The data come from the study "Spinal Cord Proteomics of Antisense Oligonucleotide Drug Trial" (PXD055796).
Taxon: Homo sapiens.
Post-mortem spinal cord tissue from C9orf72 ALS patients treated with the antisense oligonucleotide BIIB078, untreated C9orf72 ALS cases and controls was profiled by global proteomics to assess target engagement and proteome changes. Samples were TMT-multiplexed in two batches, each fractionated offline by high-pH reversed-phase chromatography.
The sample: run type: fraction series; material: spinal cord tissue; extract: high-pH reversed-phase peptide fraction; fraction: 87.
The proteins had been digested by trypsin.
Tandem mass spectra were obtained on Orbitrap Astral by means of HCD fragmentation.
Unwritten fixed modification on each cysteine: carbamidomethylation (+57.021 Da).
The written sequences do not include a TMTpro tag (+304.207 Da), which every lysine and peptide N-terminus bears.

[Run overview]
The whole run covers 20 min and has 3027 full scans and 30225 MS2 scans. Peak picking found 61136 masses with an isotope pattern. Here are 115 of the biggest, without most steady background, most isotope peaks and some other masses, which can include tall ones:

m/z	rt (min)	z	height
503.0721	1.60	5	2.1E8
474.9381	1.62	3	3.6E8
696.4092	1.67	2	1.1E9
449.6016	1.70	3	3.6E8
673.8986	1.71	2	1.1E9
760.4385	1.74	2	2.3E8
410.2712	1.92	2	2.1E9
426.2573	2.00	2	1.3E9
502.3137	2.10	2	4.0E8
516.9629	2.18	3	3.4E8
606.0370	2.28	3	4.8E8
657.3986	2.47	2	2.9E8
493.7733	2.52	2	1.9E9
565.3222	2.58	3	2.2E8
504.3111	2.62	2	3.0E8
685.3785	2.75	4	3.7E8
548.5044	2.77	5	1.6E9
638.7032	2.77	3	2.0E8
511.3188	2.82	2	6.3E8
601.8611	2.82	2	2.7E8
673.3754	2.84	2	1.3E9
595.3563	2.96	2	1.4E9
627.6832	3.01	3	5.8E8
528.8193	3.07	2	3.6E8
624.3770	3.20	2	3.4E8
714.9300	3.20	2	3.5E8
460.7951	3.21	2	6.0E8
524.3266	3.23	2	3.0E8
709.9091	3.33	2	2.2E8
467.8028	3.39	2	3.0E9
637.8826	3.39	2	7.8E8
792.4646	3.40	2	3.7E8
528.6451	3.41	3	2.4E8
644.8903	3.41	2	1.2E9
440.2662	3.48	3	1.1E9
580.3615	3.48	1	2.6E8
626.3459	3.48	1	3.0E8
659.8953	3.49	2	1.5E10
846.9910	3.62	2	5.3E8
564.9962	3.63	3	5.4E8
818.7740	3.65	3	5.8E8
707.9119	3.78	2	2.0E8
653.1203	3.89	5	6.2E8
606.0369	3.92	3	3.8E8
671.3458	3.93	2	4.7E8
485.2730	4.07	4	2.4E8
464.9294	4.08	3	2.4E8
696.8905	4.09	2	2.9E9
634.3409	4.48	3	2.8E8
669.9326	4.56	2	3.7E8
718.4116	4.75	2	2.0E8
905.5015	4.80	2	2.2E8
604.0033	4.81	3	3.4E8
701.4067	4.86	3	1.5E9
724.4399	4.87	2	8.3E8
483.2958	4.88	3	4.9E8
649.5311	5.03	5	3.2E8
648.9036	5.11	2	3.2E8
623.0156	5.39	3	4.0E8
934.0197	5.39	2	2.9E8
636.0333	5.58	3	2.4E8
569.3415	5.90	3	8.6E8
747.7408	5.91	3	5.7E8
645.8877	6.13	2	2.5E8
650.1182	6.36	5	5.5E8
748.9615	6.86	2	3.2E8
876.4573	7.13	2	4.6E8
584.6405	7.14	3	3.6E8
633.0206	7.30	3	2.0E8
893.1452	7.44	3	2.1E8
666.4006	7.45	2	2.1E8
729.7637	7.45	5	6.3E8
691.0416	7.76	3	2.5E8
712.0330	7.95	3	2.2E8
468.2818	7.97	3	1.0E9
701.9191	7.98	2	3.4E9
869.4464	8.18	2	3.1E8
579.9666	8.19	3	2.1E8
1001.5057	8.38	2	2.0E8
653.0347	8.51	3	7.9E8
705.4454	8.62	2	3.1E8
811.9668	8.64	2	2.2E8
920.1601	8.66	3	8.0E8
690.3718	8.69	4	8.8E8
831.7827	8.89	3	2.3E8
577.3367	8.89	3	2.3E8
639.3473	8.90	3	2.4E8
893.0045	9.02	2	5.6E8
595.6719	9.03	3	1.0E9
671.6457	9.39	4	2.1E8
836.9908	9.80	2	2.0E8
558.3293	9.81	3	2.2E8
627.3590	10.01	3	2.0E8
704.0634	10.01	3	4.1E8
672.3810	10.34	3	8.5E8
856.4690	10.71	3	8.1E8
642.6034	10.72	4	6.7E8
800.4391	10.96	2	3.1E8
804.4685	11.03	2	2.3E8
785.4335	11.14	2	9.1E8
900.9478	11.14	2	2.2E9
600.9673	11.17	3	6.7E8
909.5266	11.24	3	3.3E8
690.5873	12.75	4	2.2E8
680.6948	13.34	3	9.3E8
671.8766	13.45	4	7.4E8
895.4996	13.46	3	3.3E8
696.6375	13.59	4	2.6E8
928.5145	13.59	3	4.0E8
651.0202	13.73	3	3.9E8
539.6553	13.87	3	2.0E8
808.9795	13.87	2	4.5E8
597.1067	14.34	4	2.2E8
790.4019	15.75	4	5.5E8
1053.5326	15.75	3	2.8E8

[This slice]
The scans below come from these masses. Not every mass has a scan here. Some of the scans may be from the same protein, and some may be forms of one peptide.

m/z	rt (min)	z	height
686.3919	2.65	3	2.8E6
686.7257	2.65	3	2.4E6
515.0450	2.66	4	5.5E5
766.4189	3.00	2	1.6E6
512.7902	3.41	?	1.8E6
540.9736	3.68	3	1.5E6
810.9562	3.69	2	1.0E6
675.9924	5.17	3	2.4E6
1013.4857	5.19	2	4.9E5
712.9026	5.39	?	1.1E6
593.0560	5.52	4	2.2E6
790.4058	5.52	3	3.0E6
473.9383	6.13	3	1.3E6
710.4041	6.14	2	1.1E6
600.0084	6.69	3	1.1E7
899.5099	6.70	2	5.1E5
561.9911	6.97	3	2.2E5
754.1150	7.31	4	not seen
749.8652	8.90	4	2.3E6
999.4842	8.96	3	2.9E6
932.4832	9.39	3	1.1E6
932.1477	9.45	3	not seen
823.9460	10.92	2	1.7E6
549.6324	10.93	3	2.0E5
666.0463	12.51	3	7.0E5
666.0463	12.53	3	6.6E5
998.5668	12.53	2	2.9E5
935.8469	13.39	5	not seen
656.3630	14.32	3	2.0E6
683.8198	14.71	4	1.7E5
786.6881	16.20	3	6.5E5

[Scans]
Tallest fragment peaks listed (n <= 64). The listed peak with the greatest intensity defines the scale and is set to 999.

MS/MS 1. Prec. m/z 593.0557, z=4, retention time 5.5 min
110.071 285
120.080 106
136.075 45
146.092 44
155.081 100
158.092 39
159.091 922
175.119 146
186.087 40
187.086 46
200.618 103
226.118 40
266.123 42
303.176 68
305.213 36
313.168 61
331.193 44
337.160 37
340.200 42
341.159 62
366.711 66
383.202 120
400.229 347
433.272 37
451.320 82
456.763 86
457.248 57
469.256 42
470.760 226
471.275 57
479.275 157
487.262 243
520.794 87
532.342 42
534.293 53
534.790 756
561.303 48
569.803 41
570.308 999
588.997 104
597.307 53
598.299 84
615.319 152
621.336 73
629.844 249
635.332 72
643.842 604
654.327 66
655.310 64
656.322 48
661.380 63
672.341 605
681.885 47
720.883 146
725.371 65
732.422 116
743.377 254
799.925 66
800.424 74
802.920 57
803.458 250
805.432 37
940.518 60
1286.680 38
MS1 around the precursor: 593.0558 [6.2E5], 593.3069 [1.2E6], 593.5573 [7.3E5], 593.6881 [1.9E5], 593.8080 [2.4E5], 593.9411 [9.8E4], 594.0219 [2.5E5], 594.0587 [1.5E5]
What each peak is: {"y1+": 175.119, "y3+": 303.176, "y4+": 400.229, "y4++": 200.618, "y5+": 487.262, "y6+": 615.319, "y7+": 672.341, "y8+": 743.377, "b2+": 433.272, "b3+": 532.342, "b4+": 661.380, "b5+": 732.422, "b6+": 803.458, "b7+": 940.518, "b7++": 470.760, "b8++": 534.790, "b9++": 570.308, "b10+": 1286.680, "b10++": 643.842, "b12++": 720.883, "y1-NH3+": 158.092, "y4-NH3+": 383.202, "y5-H2O+": 469.256, "y6-H2O+": 597.307, "y6-NH3+": 598.299, "y7-H2O+": 654.327, "y7-NH3+": 655.310, "y8-H2O+": 725.371, "b9-H2O++": 561.303, "b10-NH3++": 635.332, "int(PG)": 155.081, "int(GQ)": 186.087, "int(PGA)": 226.118, "int(HQ)": 266.123, "int(AHQ)": 337.160, "int(PGW)": 341.159, "immonium H": 110.071, "immonium F": 120.080, "immonium W": 159.091, "tag ion": 305.213}
Rank 1: GAVEAAHQAFPGWAGQSPGAR
Confidence: 99%
Protein: Aldehyde dehydrogenase family 16 member A1 (ALDH16A1, Q8IZ83)

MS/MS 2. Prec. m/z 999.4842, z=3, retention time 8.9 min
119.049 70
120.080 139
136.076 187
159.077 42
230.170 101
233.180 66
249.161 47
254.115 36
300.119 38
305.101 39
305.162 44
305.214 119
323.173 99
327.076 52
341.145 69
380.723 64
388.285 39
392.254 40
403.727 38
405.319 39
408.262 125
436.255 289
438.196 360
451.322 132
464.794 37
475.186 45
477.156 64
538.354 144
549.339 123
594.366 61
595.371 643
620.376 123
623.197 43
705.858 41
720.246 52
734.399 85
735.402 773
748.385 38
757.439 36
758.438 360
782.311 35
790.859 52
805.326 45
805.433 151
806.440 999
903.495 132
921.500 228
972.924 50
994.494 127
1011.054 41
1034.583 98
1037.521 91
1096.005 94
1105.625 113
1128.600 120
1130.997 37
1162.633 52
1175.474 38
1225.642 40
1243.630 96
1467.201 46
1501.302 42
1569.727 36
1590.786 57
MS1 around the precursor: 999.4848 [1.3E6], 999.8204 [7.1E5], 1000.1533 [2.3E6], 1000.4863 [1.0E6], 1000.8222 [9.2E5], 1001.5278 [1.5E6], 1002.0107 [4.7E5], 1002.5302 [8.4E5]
What each peak is: {"y1+": 451.322, "y2+": 538.354, "y3+": 595.371, "y4+": 758.438, "y5+": 921.500, "y6+": 1034.583, "y7+": 1105.625, "y8+": 1162.633, "y11+": 1569.727, "y17++": 1096.005, "b1+": 436.255, "b2+": 549.339, "b3+": 620.376, "b4+": 735.402, "b5+": 806.440, "b6+": 903.495, "b8+": 1128.600, "b9+": 1243.630, "a1+": 408.262, "int(DPS)": 300.119, "int(PPQ)": 323.173, "int(PQD)": 341.145, "int(PPQD)": 438.196, "immonium Y": 136.076, "tag ion": 305.214}
Rank 1: MLADAPPQDPSCCSGALYYGSK
Confidence: 99%
Protein: Inter-alpha-trypsin inhibitor heavy chain H2 (ITIH2, P19823)

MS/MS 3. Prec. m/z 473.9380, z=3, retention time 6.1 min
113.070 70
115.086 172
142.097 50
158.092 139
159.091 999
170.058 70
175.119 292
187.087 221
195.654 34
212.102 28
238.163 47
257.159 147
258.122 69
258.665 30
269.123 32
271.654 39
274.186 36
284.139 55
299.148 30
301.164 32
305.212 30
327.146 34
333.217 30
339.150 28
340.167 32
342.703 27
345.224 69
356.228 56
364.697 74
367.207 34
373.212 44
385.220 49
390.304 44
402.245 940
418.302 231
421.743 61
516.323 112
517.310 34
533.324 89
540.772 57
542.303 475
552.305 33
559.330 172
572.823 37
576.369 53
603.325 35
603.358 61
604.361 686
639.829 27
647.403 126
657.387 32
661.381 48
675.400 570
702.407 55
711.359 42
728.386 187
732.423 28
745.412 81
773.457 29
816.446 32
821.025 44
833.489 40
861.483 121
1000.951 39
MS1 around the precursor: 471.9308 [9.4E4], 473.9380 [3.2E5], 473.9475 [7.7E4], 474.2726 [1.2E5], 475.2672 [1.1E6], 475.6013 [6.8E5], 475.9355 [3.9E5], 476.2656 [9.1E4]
What each peak is: {"y1+": 175.119, "y2+": 274.186, "y3+": 345.224, "y4+": 402.245, "y5+": 559.330, "y6+": 745.412, "y6++": 373.212, "y7+": 816.446, "b1+": 418.302, "b3+": 604.361, "b4+": 675.400, "b5+": 861.483, "y1-NH3+": 158.092, "y2-NH3+": 257.159, "y4-NH3+": 385.220, "y5-NH3+": 542.303, "y5-NH3++": 271.654, "y6-NH3+": 728.386, "y6-NH3++": 364.697, "b4-H2O+": 657.387, "a1+": 390.304, "a3+": 576.369, "a4+": 647.403, "a5+": 833.489, "int(AW)": 258.122, "immonium W": 159.091, "tag ion": 305.212}
Rank 1: LGEAWR(+0.98)GAVR
Confidence: 90%
Protein: Nestin (NES, P48681)

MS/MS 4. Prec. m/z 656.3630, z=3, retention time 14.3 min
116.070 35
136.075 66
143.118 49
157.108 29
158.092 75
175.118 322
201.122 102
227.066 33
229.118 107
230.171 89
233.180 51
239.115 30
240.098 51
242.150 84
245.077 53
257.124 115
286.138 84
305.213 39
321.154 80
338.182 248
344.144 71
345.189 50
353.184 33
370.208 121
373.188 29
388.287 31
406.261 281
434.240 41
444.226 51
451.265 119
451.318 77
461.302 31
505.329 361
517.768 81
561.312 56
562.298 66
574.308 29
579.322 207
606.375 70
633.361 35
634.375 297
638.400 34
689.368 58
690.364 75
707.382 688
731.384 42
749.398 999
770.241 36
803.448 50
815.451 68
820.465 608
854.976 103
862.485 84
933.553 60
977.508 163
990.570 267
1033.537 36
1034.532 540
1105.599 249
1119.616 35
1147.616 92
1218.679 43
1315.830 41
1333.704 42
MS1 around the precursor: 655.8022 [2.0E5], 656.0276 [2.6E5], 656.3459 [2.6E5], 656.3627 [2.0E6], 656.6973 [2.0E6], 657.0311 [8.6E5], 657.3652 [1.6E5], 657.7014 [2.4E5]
What each peak is: {"y1+": 175.118, "y2+": 338.182, "y3+": 451.265, "y4+": 579.322, "y5+": 707.382, "y6+": 820.465, "y7+": 933.553, "y8+": 990.570, "y9+": 1105.599, "y10+": 1218.679, "y11+": 1333.704, "b1+": 406.261, "b2+": 505.329, "b3+": 634.375, "b4+": 749.398, "b5+": 862.485, "b6+": 977.508, "b7+": 1034.532, "b8+": 1147.616, "y1-H2O+": 157.108, "y1-NH3+": 158.092, "y2-NH3+": 321.154, "y3-NH3+": 434.240, "y4-H2O+": 561.312, "y4-NH3+": 562.298, "b4-H2O+": 731.384, "a3+": 606.375, "a8+": 1119.616, "int(VE-CO)": 201.122, "int(ED-H2O)": 227.066, "int(VE)": 229.118, "int(IQ)": 242.150, "int(ED)": 245.077, "int(QQ)": 257.124, "int(LDG)": 286.138, "int(VED)": 344.144, "int(IQQ)": 370.208, "immonium Y": 136.075, "tag ion": 305.213}
Rank 1: TVEDLDGLIQQIYR
Confidence: 99%
Protein: A-kinase anchor protein 8-like (AKAP8L, Q9ULX6)

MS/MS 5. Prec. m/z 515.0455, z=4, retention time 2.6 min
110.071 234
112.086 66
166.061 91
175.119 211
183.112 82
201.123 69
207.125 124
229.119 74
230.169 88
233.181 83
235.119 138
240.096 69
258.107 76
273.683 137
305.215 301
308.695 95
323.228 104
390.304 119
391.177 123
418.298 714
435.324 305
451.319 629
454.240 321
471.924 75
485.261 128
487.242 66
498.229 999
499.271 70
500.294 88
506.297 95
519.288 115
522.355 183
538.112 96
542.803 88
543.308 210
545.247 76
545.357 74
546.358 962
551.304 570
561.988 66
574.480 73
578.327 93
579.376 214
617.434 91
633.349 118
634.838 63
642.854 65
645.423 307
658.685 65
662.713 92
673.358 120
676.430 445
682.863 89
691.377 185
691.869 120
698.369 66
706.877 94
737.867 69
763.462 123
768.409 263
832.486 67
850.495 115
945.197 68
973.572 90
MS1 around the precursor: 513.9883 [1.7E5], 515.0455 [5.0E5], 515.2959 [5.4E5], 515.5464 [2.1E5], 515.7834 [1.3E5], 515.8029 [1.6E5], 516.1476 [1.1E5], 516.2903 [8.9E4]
What each peak is: {"y1+": 451.319, "y2+": 522.355, "y3+": 579.376, "y4+": 676.430, "y5+": 763.462, "y6+": 850.495, "y8++": 542.803, "y9++": 578.327, "y11++": 706.877, "b1+": 418.298, "b2+": 546.358, "b3+": 645.423, "b6+": 973.572, "b10++": 691.377, "b12++": 768.409, "y6-H2O+": 832.486, "y10-H2O++": 633.349, "y11-NH3++": 698.369, "b10-NH3++": 682.863, "a1+": 390.304, "a3+": 617.434, "int(VE-CO)": 201.123, "int(PH-CO)": 207.125, "int(VE)": 229.119, "int(PH)": 235.119, "int(EQ-H2O)": 240.096, "int(EQ)": 258.107, "immonium H": 110.071, "tag ion": 305.215}
Rank 1: LQVEQAPHSSPGAK
Confidence: 99%
Protein: Guanosine-3',5'-bis(diphosphate) 3'-pyrophosphohydrolase MESH1 (HDDC3, Q8N4P3)

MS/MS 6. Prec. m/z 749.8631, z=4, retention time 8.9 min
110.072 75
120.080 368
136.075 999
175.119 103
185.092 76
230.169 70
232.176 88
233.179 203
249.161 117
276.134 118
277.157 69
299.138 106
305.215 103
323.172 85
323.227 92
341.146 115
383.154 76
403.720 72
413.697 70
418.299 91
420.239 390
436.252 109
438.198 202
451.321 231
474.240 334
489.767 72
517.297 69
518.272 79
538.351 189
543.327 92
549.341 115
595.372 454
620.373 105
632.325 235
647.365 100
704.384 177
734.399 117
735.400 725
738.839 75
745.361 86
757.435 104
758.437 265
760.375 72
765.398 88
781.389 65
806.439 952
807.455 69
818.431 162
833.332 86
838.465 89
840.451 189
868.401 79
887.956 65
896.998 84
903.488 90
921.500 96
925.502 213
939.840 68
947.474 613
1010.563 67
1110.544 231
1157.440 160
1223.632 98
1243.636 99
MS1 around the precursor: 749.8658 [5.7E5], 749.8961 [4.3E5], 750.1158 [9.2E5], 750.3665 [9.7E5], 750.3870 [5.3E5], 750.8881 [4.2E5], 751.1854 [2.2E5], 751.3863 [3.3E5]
Same neutral mass as scan 2, in a different charge state and at about the same time. Recurring here: that scan's b5+, b6+, b9+, y1+, y2+, y3+, y4+ and y5+.
What each peak is: {"y1+": 451.321, "y2+": 538.351, "y3+": 595.372, "y4+": 758.437, "y5+": 921.500, "b1+": 436.252, "b2+": 549.341, "b3+": 620.373, "b4+": 735.400, "b5+": 806.439, "b6+": 903.488, "b9+": 1243.636, "y13-H2O++": 868.401, "precursor-H2O++++": 745.361, "int(PS)": 185.092, "int(PPQ)": 323.172, "int(PQD)": 341.146, "int(PPQD)": 438.198, "immonium Y": 136.075, "tag ion": 305.215}
Rank 1: MLADAPPQDPSCCSGALYYGSK
Confidence: 99%
Protein: Inter-alpha-trypsin inhibitor heavy chain H2 (ITIH2, P19823)

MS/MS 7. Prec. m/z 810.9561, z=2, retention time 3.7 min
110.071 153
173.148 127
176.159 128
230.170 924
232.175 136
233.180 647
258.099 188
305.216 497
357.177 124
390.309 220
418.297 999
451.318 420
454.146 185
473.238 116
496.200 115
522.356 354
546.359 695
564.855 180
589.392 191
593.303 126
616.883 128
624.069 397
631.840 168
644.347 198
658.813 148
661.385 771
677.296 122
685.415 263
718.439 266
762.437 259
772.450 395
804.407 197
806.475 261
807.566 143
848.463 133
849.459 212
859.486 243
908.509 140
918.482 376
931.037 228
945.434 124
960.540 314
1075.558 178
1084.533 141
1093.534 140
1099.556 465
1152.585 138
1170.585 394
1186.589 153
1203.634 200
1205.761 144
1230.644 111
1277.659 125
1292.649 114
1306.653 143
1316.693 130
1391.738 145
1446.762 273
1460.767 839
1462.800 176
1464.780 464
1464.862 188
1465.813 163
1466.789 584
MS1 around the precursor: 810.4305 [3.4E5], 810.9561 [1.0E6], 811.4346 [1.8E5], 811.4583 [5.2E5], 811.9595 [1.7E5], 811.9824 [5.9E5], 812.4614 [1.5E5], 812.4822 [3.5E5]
What each peak is: {"y1+": 451.318, "y2+": 522.356, "y3+": 685.415, "y4+": 772.450, "y5+": 859.486, "y6+": 960.540, "y7+": 1075.558, "y8+": 1203.634, "b1+": 418.297, "b2+": 546.359, "b3+": 661.385, "b4+": 762.437, "b5+": 849.459, "b7+": 1099.556, "b8+": 1170.585, "y8-NH3+": 1186.589, "y8-H2O++": 593.303, "b3-NH3+": 644.347, "b6-H2O+": 918.482, "b8-H2O+": 1152.585, "a1+": 390.309, "tag ion": 305.216}
Rank 1: LQDTSSYAK
Confidence: 99%
Protein: Desmoplakin (DSP, P15924)

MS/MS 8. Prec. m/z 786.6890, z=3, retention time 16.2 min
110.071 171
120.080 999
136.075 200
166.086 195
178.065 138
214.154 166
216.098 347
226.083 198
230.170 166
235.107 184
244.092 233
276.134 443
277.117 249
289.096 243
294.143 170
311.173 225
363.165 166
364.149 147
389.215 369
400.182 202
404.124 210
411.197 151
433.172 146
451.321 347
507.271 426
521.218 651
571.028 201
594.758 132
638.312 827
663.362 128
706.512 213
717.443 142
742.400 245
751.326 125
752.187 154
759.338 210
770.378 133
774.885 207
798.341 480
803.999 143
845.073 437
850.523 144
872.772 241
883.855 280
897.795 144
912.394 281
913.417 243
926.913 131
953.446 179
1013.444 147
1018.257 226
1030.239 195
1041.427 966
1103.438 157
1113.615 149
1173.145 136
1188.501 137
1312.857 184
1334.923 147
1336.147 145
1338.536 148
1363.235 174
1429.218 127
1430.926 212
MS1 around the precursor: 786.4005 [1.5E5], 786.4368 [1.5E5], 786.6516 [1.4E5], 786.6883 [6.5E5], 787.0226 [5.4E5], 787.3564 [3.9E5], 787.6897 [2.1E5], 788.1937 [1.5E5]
What each peak is: {"y1+": 166.086, "y2+": 294.143, "b2+": 507.271, "b3+": 638.312, "b4+": 798.341, "b5+": 912.394, "b6+": 1041.427, "b7+": 1188.501, "y2-H2O+": 276.134, "y2-NH3+": 277.117, "int(FSQ)": 363.165, "int(EFS)": 364.149, "int(QIF)": 389.215, "int(CNE)": 404.124, "immonium F": 120.080}
Rank 1: DSMCNEFSQIFQLCQF
Confidence: 99%
Protein: Exportin-1 (XPO1, O14980)

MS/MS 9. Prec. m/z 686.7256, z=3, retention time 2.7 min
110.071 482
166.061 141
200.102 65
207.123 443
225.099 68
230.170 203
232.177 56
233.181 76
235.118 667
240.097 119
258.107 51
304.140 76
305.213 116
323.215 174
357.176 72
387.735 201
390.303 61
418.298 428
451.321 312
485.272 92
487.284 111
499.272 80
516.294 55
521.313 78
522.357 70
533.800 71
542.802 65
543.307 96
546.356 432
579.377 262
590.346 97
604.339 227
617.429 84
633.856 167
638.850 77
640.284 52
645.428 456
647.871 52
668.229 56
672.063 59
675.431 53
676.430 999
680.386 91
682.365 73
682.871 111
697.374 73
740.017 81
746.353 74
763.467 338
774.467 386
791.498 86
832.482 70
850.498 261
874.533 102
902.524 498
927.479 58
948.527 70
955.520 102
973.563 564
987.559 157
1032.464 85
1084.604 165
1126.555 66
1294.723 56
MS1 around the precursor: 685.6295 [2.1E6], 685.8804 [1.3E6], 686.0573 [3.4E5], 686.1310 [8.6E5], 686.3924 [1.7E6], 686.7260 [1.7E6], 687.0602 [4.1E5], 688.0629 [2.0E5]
What each peak is: {"y1+": 451.321, "y2+": 522.357, "y3+": 579.377, "y4+": 676.430, "y5+": 763.467, "y6+": 850.498, "y7+": 987.559, "y8+": 1084.604, "y8++": 542.802, "b1+": 418.298, "b2+": 546.356, "b3+": 645.428, "b4+": 774.467, "b5+": 902.524, "b6+": 973.563, "b8++": 604.339, "b9+": 1294.723, "y6-H2O+": 832.482, "y7-H2O++": 485.272, "y8-H2O++": 533.800, "b9-H2O++": 638.850, "b10-H2O++": 682.365, "a1+": 390.303, "a3+": 617.429, "a5+": 874.533, "precursor-H2O+++": 680.386, "int(QA)": 200.102, "int(PH-CO)": 207.123, "int(HS)": 225.099, "int(PH)": 235.118, "int(EQ-H2O)": 240.097, "int(EQ)": 258.107, "int(QVE)": 357.176, "immonium H": 110.071, "tag ion": 305.213, "y8++ iso1": 543.307, "b10-H2O++ iso1": 682.871}
Rank 1: LQVEQAPHSSPGAK picked at isotope +1
Confidence: 99%
Protein: Guanosine-3',5'-bis(diphosphate) 3'-pyrophosphohydrolase MESH1 (HDDC3, Q8N4P3)

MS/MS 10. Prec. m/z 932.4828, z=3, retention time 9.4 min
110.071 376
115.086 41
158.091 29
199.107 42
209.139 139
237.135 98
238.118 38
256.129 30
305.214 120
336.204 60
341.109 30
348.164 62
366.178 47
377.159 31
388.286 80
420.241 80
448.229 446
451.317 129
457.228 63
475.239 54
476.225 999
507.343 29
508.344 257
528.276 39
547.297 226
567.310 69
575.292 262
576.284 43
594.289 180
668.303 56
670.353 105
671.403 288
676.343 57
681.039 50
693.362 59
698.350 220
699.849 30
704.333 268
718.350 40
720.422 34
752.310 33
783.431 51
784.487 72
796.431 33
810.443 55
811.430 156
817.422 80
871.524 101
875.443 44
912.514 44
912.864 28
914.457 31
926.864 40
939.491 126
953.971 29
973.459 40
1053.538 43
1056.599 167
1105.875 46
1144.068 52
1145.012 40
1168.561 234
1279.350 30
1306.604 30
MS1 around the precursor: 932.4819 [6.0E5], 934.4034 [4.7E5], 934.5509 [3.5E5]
What each peak is: {"y1+": 451.317, "y2+": 508.344, "y3+": 671.403, "y3++": 336.204, "y4+": 784.487, "y5+": 871.524, "y8+": 1056.599, "b1+": 420.241, "b2+": 567.310, "b3+": 698.350, "b4+": 811.430, "b5+": 939.491, "b7+": 1053.538, "b8+": 1168.561, "a3+": 670.353, "int(PTG-H2O)": 238.118, "int(PTG)": 256.129, "tag ion": 305.214}
Rank 1: DFMIQGGDPTGTGRGGASIYGK picked at isotope +2
Confidence: 90%
Protein: Peptidyl-prolyl cis-trans isomerase-like 1 (PPIL1, Q9Y3C6)

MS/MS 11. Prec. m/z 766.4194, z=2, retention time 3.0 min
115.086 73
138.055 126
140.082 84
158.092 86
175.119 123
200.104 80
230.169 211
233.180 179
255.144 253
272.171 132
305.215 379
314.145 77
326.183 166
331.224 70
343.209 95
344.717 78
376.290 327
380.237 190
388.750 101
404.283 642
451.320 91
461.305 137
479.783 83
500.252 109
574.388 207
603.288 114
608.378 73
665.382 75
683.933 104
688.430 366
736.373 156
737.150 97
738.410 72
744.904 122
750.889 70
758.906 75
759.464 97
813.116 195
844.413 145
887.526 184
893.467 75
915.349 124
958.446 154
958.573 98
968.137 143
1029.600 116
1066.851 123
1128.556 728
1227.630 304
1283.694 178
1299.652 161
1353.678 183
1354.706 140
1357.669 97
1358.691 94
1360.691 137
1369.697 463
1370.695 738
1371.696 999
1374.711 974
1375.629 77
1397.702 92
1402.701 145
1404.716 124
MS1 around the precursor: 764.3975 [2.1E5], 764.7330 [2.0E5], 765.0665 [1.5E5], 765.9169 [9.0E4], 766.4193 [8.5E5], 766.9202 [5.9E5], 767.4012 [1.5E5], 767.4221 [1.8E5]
What each peak is: {"y1+": 175.119, "y2+": 272.171, "y3+": 343.209, "y8+": 844.413, "y9+": 958.446, "y11+": 1128.556, "b1+": 404.283, "b2+": 461.305, "b3+": 574.388, "b4+": 688.430, "b5+": 759.464, "b6+": 887.526, "b8+": 1029.600, "y1-NH3+": 158.092, "y2-NH3+": 255.144, "y3-NH3+": 326.183, "a1+": 376.290, "int(NAQ)": 314.145, "tag ion": 305.215}
Rank 1: VGLNAQAACAPR
Confidence: 99%
Protein: Nestin (NES, P48681)

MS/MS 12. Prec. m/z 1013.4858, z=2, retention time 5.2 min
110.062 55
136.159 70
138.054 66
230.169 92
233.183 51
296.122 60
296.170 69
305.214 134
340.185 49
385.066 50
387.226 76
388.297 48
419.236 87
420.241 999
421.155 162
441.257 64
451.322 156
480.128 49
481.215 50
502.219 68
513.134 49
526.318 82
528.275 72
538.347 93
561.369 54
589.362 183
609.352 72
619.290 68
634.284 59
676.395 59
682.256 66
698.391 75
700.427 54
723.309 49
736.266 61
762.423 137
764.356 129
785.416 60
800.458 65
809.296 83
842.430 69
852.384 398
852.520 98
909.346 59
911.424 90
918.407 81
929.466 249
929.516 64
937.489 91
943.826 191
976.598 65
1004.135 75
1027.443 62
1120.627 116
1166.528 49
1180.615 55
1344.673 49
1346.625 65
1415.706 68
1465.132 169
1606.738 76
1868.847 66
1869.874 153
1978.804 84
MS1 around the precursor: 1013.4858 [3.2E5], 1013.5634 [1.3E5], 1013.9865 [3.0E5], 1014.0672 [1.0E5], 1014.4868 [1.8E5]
What each peak is: {"y1+": 451.322, "y3+": 698.391, "y4+": 785.416, "y5+": 842.430, "y6+": 929.466, "y9+": 1346.625, "y11+": 1606.738, "b1+": 420.241, "b5+": 911.424, "b7-H2O+": 1166.528, "int(PYC)": 421.155, "tag ion": 305.214}
Rank 1: DPYCAWSGSSCK
Confidence: 99%
Protein: Semaphorin-4B (SEMA4B, Q9NPR2)

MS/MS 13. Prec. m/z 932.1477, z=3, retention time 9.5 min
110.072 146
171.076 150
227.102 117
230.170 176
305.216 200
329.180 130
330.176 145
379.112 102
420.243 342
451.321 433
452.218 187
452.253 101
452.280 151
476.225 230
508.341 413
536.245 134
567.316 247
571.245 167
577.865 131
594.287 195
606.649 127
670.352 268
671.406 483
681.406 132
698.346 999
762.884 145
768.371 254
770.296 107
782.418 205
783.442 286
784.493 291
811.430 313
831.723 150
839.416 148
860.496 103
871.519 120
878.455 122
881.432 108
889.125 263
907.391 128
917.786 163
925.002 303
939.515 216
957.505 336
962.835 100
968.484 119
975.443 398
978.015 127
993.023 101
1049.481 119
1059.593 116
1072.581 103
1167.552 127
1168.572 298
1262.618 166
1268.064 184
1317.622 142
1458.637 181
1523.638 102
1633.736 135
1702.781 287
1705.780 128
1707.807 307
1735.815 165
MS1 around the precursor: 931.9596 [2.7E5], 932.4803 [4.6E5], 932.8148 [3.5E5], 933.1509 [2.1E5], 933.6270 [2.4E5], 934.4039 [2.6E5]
What each peak is: {"y1+": 451.321, "y2+": 508.341, "y3+": 671.406, "y4+": 784.493, "y5+": 871.519, "b1+": 420.243, "b2+": 567.316, "b3+": 698.346, "b4+": 811.430, "b8+": 1168.572, "a3+": 670.352, "a4+": 783.442, "int(GASI)": 329.180, "tag ion": 305.216}
Rank 1: DFMIQGGDPTGTGRGGASIYGK picked at isotope +1
Confidence: 55%
Not ruled out: DFMIQ(+0.98)GGDPTGTGRGGASIYGK, probability 35%
Protein: Peptidyl-prolyl cis-trans isomerase-like 1 (PPIL1, Q9Y3C6)

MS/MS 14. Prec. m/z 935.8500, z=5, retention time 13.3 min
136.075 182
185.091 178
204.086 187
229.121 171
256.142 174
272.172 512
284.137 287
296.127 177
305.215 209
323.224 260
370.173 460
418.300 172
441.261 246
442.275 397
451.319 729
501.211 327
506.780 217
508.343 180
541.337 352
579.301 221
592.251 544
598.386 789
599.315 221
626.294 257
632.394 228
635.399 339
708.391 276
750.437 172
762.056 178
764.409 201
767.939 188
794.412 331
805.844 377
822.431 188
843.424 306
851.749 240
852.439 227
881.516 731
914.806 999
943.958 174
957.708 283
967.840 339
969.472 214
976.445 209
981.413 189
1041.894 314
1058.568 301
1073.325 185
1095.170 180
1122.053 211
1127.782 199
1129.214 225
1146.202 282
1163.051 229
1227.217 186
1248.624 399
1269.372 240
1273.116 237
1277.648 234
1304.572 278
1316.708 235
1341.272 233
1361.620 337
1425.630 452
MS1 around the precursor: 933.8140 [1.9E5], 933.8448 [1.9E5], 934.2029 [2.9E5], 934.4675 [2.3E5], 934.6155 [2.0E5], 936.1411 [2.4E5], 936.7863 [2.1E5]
What each peak is: nothing assigned
Rank 1: no reliable match

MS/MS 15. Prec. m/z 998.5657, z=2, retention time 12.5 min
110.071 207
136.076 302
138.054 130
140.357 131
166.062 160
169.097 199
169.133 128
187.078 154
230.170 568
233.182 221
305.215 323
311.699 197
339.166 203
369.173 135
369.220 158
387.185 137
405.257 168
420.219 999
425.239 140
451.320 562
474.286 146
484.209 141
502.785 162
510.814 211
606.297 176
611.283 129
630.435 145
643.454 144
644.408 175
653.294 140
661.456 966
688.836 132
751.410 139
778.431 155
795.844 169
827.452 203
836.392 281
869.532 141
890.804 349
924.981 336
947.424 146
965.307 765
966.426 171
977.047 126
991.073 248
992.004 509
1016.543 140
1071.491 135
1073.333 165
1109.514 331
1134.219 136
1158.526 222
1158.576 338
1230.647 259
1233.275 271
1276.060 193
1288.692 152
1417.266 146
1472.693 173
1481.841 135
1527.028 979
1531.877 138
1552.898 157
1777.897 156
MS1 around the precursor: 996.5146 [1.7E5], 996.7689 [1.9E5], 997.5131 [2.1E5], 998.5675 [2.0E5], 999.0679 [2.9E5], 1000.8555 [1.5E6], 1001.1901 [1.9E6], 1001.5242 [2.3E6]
What each peak is: {"y1+": 451.320, "y3+": 661.456, "b5+": 836.392, "b7+": 1109.514, "tag ion": 305.215}
Rank 1: DEETGLCLLPLK
Confidence: 90%
Protein: Desmoplakin (DSP, P15924)

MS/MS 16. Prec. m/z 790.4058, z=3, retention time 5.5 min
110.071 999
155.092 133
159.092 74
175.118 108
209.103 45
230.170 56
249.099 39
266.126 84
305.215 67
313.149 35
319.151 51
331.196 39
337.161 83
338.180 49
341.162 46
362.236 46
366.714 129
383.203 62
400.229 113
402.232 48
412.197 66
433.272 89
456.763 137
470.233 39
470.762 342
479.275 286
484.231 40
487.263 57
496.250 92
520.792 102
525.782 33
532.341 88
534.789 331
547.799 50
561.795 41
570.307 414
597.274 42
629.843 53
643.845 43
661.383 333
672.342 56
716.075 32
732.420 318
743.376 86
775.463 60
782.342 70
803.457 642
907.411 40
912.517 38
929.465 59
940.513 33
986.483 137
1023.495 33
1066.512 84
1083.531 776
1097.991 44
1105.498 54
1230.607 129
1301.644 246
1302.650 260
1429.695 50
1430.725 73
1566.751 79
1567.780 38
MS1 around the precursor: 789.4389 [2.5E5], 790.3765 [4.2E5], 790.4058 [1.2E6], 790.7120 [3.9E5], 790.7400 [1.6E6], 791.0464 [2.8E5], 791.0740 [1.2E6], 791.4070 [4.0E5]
Same neutral mass as scan 1, in a different charge state and at about the same time. The peaks in common include that scan's b8++, b9++, b10++, y1+, y4+, y5+, y7+ and y8+.
What each peak is: {"y1+": 175.118, "y4+": 400.229, "y5+": 487.263, "y7+": 672.342, "y8+": 743.376, "y9+": 929.465, "y10+": 986.483, "y11+": 1083.531, "y12+": 1230.607, "y13+": 1301.644, "y14+": 1429.695, "y15+": 1566.751, "b1+": 362.236, "b2+": 433.272, "b3+": 532.341, "b4+": 661.383, "b5+": 732.420, "b6+": 803.457, "b7+": 940.513, "b7++": 470.762, "b8++": 534.789, "b9++": 570.307, "b10++": 643.845, "y4-NH3+": 383.203, "y5-NH3+": 470.233, "y11-NH3+": 1066.512, "b8-H2O++": 525.782, "b9-NH3++": 561.795, "a6+": 775.463, "a7+": 912.517, "int(AH)": 209.103, "int(HQ)": 266.126, "int(QSP)": 313.149, "int(AHQ)": 337.161, "int(PGW)": 341.162, "int(PGWA)": 412.197, "int(HQAF)": 484.231, "int(PGWAGQ)": 597.274, "immonium H": 110.071, "immonium W": 159.092, "tag ion": 305.215, "y13+ iso1": 1302.650}
Rank 1: GAVEAAHQAFPGWAGQSPGAR
Confidence: 99%
Protein: Aldehyde dehydrogenase family 16 member A1 (ALDH16A1, Q8IZ83)

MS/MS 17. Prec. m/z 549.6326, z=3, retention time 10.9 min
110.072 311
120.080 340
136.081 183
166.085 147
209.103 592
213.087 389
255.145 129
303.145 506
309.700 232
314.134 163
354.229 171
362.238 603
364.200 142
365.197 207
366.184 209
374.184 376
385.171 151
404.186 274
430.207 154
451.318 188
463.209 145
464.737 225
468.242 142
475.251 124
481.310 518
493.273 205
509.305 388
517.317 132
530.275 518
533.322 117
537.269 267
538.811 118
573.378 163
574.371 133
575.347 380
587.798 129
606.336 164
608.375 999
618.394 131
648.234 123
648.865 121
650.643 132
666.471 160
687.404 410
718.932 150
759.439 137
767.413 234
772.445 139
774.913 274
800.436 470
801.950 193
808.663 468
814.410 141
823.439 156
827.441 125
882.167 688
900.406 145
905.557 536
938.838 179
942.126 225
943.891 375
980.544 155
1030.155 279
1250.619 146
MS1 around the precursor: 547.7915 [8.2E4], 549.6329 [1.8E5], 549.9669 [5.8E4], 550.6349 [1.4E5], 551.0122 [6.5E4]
What each peak is: {"y1+": 166.085, "y2+": 303.145, "y3+": 374.184, "y5+": 530.275, "y8+": 827.441, "b1+": 362.238, "b2+": 509.305, "b3+": 608.375, "a2+": 481.310, "int(PDT)": 314.134, "int(GVAH)": 365.197, "immonium H": 110.072, "immonium F": 120.080}
Rank 1: GFVPDTPVGVAHF
Confidence: 99%
Protein: IQ motif and SEC7 domain-containing protein 1 (IQSEC1, Q6DN90)

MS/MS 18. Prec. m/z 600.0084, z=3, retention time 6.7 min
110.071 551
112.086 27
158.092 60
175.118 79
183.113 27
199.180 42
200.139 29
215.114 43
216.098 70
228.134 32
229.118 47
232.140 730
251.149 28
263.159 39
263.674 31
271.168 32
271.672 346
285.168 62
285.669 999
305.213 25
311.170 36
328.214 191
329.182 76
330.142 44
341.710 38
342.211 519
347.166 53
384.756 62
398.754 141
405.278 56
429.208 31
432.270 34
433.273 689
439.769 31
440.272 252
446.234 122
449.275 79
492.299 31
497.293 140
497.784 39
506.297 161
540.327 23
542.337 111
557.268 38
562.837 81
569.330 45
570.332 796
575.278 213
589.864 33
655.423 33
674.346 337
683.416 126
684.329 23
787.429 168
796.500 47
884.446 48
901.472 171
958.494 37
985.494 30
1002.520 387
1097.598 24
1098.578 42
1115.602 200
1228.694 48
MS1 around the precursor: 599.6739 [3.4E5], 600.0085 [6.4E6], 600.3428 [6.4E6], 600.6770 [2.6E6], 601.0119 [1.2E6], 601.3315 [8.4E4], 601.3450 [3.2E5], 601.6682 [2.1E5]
What each peak is: {"y1+": 175.118, "y2+": 232.140, "y3+": 347.166, "y4+": 446.234, "y5+": 575.278, "y6+": 674.346, "y7+": 787.429, "y8+": 901.472, "y9+": 1002.520, "y10+": 1115.602, "y11+": 1228.694, "b1+": 433.273, "b2+": 570.332, "b2++": 285.669, "b3+": 683.416, "b3++": 342.211, "b4+": 796.500, "b4++": 398.754, "b5++": 449.275, "b6++": 506.297, "b7++": 562.837, "y1-NH3+": 158.092, "y2-NH3+": 215.114, "y3-NH3+": 330.142, "y4-NH3+": 429.208, "y5-H2O+": 557.268, "y8-NH3+": 884.446, "y9-NH3+": 985.494, "y10-H2O+": 1097.598, "y10-NH3+": 1098.578, "b5-H2O++": 440.272, "b6-H2O++": 497.293, "b6-NH3++": 497.784, "a1+": 405.278, "a2+": 542.337, "a3+": 655.423, "int(NL-CO)": 200.139, "int(TN)": 216.098, "int(NL)": 228.134, "int(VE)": 229.118, "int(HL)": 251.149, "int(LTN-H2O)": 311.170, "int(LTN)": 329.182, "immonium H": 110.071, "immonium R-NH3": 112.086, "tag ion": 305.213}
Rank 1: QHLLTNLVEVDGR
Confidence: 99%
Protein: sn-1-specific diacylglycerol lipase ABHD11 (ABHD11, Q8NFV4)

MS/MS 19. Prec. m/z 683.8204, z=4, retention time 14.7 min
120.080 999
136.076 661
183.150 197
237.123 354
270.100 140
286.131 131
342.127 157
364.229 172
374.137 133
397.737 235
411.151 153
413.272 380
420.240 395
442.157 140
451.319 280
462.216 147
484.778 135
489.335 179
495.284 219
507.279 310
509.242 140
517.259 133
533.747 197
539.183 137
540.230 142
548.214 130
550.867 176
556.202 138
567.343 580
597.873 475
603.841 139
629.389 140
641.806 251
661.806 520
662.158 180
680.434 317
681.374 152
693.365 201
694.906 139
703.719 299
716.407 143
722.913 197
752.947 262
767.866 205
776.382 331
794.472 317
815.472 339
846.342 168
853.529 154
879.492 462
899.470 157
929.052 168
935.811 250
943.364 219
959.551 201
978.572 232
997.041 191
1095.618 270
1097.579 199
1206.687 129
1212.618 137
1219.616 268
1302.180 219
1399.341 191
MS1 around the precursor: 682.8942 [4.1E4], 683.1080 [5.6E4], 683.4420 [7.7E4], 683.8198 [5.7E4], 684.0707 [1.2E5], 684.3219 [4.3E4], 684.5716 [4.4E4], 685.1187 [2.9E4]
What each peak is: {"y2+": 237.123, "y5+": 540.230, "b2+": 567.343, "b3+": 680.434, "b4+": 794.472, "int(YYD)": 442.157, "int(NYYD)": 556.202, "immonium F": 120.080, "immonium Y": 136.076}
Rank 1: VYINYYDMNAANVGWNN(+0.98)STFA
Confidence: 30%
Not ruled out: VYINYYDMNAAN(+0.98)VGWNNSTFA, probability 5%; VYINYYDMNAANVGWN(+0.98)NSTFA, probability 5%
Protein: Macrophage migration inhibitory factor (MIF, P14174), if the peptide is right

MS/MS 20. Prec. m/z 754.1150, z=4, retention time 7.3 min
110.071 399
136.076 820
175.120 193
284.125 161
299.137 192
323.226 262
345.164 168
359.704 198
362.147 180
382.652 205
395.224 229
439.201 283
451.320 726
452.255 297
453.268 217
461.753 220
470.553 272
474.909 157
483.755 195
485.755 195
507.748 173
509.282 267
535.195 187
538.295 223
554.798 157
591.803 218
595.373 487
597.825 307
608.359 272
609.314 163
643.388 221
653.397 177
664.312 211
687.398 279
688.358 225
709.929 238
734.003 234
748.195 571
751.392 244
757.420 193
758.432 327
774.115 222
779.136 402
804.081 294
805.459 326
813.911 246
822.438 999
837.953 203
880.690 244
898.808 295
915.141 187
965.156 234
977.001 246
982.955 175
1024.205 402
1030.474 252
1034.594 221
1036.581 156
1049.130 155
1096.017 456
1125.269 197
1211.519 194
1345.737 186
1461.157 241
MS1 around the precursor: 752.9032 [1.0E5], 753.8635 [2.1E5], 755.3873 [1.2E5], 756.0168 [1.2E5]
What each peak is: {"y1+": 451.320, "y3+": 595.373, "y4+": 758.432, "y6+": 1034.594, "y17++": 1096.017, "b1+": 452.255, "b4+": 751.392, "b5+": 822.438, "y6-NH3++": 509.282, "b4-CH4SO+": 687.398, "int(DAP)": 284.125, "immonium Y": 136.076}
Rank 1: M(+15.99)LADAPPQDPSCCSGALYYGSK picked at isotope +1
Confidence: 90%
Protein: Inter-alpha-trypsin inhibitor heavy chain H2 (ITIH2, P19823)

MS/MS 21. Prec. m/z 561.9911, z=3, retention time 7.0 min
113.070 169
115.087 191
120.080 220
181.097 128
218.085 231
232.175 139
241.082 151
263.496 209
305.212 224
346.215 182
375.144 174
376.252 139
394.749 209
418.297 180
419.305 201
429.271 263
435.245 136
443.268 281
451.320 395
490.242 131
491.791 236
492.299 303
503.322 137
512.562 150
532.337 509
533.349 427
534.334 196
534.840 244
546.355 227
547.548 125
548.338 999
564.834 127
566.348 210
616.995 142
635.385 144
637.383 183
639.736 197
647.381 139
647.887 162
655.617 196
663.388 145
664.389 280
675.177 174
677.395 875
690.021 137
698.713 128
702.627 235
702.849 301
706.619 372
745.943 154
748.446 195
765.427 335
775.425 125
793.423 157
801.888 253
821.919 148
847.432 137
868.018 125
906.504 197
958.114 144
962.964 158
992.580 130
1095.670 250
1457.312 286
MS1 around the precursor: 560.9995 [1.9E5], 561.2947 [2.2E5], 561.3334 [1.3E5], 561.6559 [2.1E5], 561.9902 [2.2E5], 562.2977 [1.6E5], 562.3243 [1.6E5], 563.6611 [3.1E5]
What each peak is: {"y1+": 451.320, "y2+": 566.348, "y3+": 637.383, "b1+": 376.252, "b3+": 546.355, "b4+": 677.395, "y2-H2O+": 548.338, "tag ion": 305.212}
Rank 1: AGLMLQEADK
Confidence: 80%
Protein: Plastin-1 (PLS1, Q14651), if the peptide is right

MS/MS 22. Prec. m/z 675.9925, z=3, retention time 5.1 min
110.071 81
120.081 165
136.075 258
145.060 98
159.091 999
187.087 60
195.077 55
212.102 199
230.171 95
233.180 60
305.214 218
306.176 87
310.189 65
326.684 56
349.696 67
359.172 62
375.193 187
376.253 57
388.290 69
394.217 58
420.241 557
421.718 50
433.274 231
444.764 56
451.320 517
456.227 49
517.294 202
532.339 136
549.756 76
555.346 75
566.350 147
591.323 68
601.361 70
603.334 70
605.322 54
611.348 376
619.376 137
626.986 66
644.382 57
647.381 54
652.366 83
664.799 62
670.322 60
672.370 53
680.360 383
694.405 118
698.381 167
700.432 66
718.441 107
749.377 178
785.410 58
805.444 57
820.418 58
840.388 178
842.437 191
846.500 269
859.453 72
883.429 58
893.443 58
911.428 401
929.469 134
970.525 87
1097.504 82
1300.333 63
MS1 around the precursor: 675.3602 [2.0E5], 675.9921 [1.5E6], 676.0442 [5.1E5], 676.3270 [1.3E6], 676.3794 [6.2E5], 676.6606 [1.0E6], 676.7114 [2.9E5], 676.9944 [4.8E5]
Same neutral mass as scan 12, at another charge and at about the same time. The peaks in common include scan 12's b1+, b5+, y1+, y3+, y4+, y5+ and y6+.
What each peak is: {"y1+": 451.320, "y2+": 611.348, "y2++": 306.176, "y3+": 698.381, "y3++": 349.696, "y4+": 785.410, "y5+": 842.437, "y5++": 421.718, "y6+": 929.469, "b1+": 420.241, "b2+": 517.294, "b3+": 680.360, "b4+": 840.388, "b5+": 911.428, "b6+": 1097.504, "y6-H2O++": 456.227, "y9-H2O++": 664.799, "a3+": 652.366, "a5+": 883.429, "precursor-NH3+++": 670.322, "int(SG)": 145.060, "immonium Y": 136.075, "immonium W": 159.091, "tag ion": 305.214}
Rank 1: DPYCAWSGSSCK
Confidence: 99%
Protein: Semaphorin-4B (SEMA4B, Q9NPR2)

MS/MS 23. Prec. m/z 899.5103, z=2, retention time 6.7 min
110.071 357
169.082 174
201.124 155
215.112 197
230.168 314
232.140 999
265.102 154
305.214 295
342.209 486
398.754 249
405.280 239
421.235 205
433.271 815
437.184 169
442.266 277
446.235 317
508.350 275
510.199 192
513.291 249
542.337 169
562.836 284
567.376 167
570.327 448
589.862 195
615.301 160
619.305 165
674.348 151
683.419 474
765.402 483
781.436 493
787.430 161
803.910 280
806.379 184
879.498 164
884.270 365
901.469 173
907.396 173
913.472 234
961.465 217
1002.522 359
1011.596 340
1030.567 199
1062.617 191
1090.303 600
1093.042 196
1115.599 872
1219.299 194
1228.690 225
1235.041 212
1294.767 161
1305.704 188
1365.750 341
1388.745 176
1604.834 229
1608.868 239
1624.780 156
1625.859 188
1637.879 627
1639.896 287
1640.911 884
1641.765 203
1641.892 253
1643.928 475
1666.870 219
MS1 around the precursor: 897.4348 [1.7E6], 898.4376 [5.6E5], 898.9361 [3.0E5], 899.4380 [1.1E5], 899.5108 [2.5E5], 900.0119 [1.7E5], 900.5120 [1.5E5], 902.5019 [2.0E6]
Same neutral mass as scan 18, at another charge and at about the same time. Shared peaks include scan 18's y2+, y4+, y6+, y7+, y8+, y9+, y10+ and y11+.
What each peak is: {"y2+": 232.140, "y4+": 446.235, "y6+": 674.348, "y7+": 787.430, "y8+": 901.469, "y9+": 1002.522, "y10+": 1115.599, "y11+": 1228.690, "y12+": 1365.750, "b1+": 433.271, "b2+": 570.327, "b3+": 683.419, "b6+": 1011.596, "b7++": 562.836, "y2-NH3+": 215.112, "a1+": 405.280, "a2+": 542.337, "int(LLTN)": 442.266, "immonium H": 110.071, "tag ion": 305.214}
Rank 1: QHLLTNLVEVDGR
Confidence: 99%
Protein: sn-1-specific diacylglycerol lipase ABHD11 (ABHD11, Q8NFV4)

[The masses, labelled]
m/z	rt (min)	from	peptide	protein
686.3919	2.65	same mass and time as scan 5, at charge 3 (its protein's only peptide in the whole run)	LQVEQAPHSSPGAK	HDDC3 (rests on one peptide)
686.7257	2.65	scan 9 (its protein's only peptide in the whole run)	LQVEQAPHSSPGAK picked at isotope +1	HDDC3 (rests on one peptide)
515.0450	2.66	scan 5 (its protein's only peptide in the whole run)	LQVEQAPHSSPGAK	HDDC3 (rests on one peptide)
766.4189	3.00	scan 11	VGLNAQAACAPR	NES
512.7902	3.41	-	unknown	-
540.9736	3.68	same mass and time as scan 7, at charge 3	LQDTSSYAK	DSP
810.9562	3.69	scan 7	LQDTSSYAK	DSP
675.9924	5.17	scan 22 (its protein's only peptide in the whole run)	DPYCAWSGSSCK	SEMA4B (rests on one peptide)
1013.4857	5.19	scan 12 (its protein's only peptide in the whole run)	DPYCAWSGSSCK	SEMA4B (rests on one peptide)
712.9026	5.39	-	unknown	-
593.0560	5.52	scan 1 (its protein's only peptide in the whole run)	GAVEAAHQAFPGWAGQSPGAR	ALDH16A1 (rests on one peptide)
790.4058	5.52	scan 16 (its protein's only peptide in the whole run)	GAVEAAHQAFPGWAGQSPGAR	ALDH16A1 (rests on one peptide)
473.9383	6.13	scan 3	LGEAWR(+0.98)GAVR	NES
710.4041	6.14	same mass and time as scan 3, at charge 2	LGEAWR(+0.98)GAVR	NES
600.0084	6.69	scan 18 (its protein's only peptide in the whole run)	QHLLTNLVEVDGR	ABHD11 (rests on one peptide)
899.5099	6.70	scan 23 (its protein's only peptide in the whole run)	QHLLTNLVEVDGR	ABHD11 (rests on one peptide)
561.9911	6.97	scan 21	AGLMLQEADK (uncertain)	PLS1, if the peptide is right
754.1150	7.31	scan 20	M(+15.99)LADAPPQDPSCCSGALYYGSK picked at isotope +1	ITIH2
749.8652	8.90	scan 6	MLADAPPQDPSCCSGALYYGSK	ITIH2
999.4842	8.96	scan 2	MLADAPPQDPSCCSGALYYGSK	ITIH2
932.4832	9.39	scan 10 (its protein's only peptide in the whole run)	DFMIQGGDPTGTGRGGASIYGK picked at isotope +2	PPIL1 (rests on one peptide)
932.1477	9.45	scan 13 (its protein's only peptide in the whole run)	DFMIQGGDPTGTGRGGASIYGK picked at isotope +1 (uncertain)	PPIL1 (rests on one peptide)
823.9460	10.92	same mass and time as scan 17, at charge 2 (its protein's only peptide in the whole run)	GFVPDTPVGVAHF	IQSEC1 (rests on one peptide)
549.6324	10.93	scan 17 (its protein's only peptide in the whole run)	GFVPDTPVGVAHF	IQSEC1 (rests on one peptide)
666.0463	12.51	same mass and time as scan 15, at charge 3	DEETGLCLLPLK	DSP
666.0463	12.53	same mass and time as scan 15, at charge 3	DEETGLCLLPLK	DSP
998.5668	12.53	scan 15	DEETGLCLLPLK	DSP
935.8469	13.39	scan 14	unknown	-
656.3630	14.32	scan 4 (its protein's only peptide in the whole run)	TVEDLDGLIQQIYR	AKAP8L (rests on one peptide)
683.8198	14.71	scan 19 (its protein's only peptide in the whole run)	VYINYYDMNAANVGWNN(+0.98)STFA (only a guess)	MIF, if the peptide is right (rests on one peptide)
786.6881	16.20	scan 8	DSMCNEFSQIFQLCQF	XPO1

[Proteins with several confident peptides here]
- Scans 3 and 11: 2 peptides of Nestin (NES, P48681). These scans cover residues 149-160 and 182-191 of its 1621 residues.
- Scans 7 and 15: 2 peptides of Desmoplakin (DSP, P15924). These scans cover residues 2436-2447 and 2764-2772 of its 2871 residues.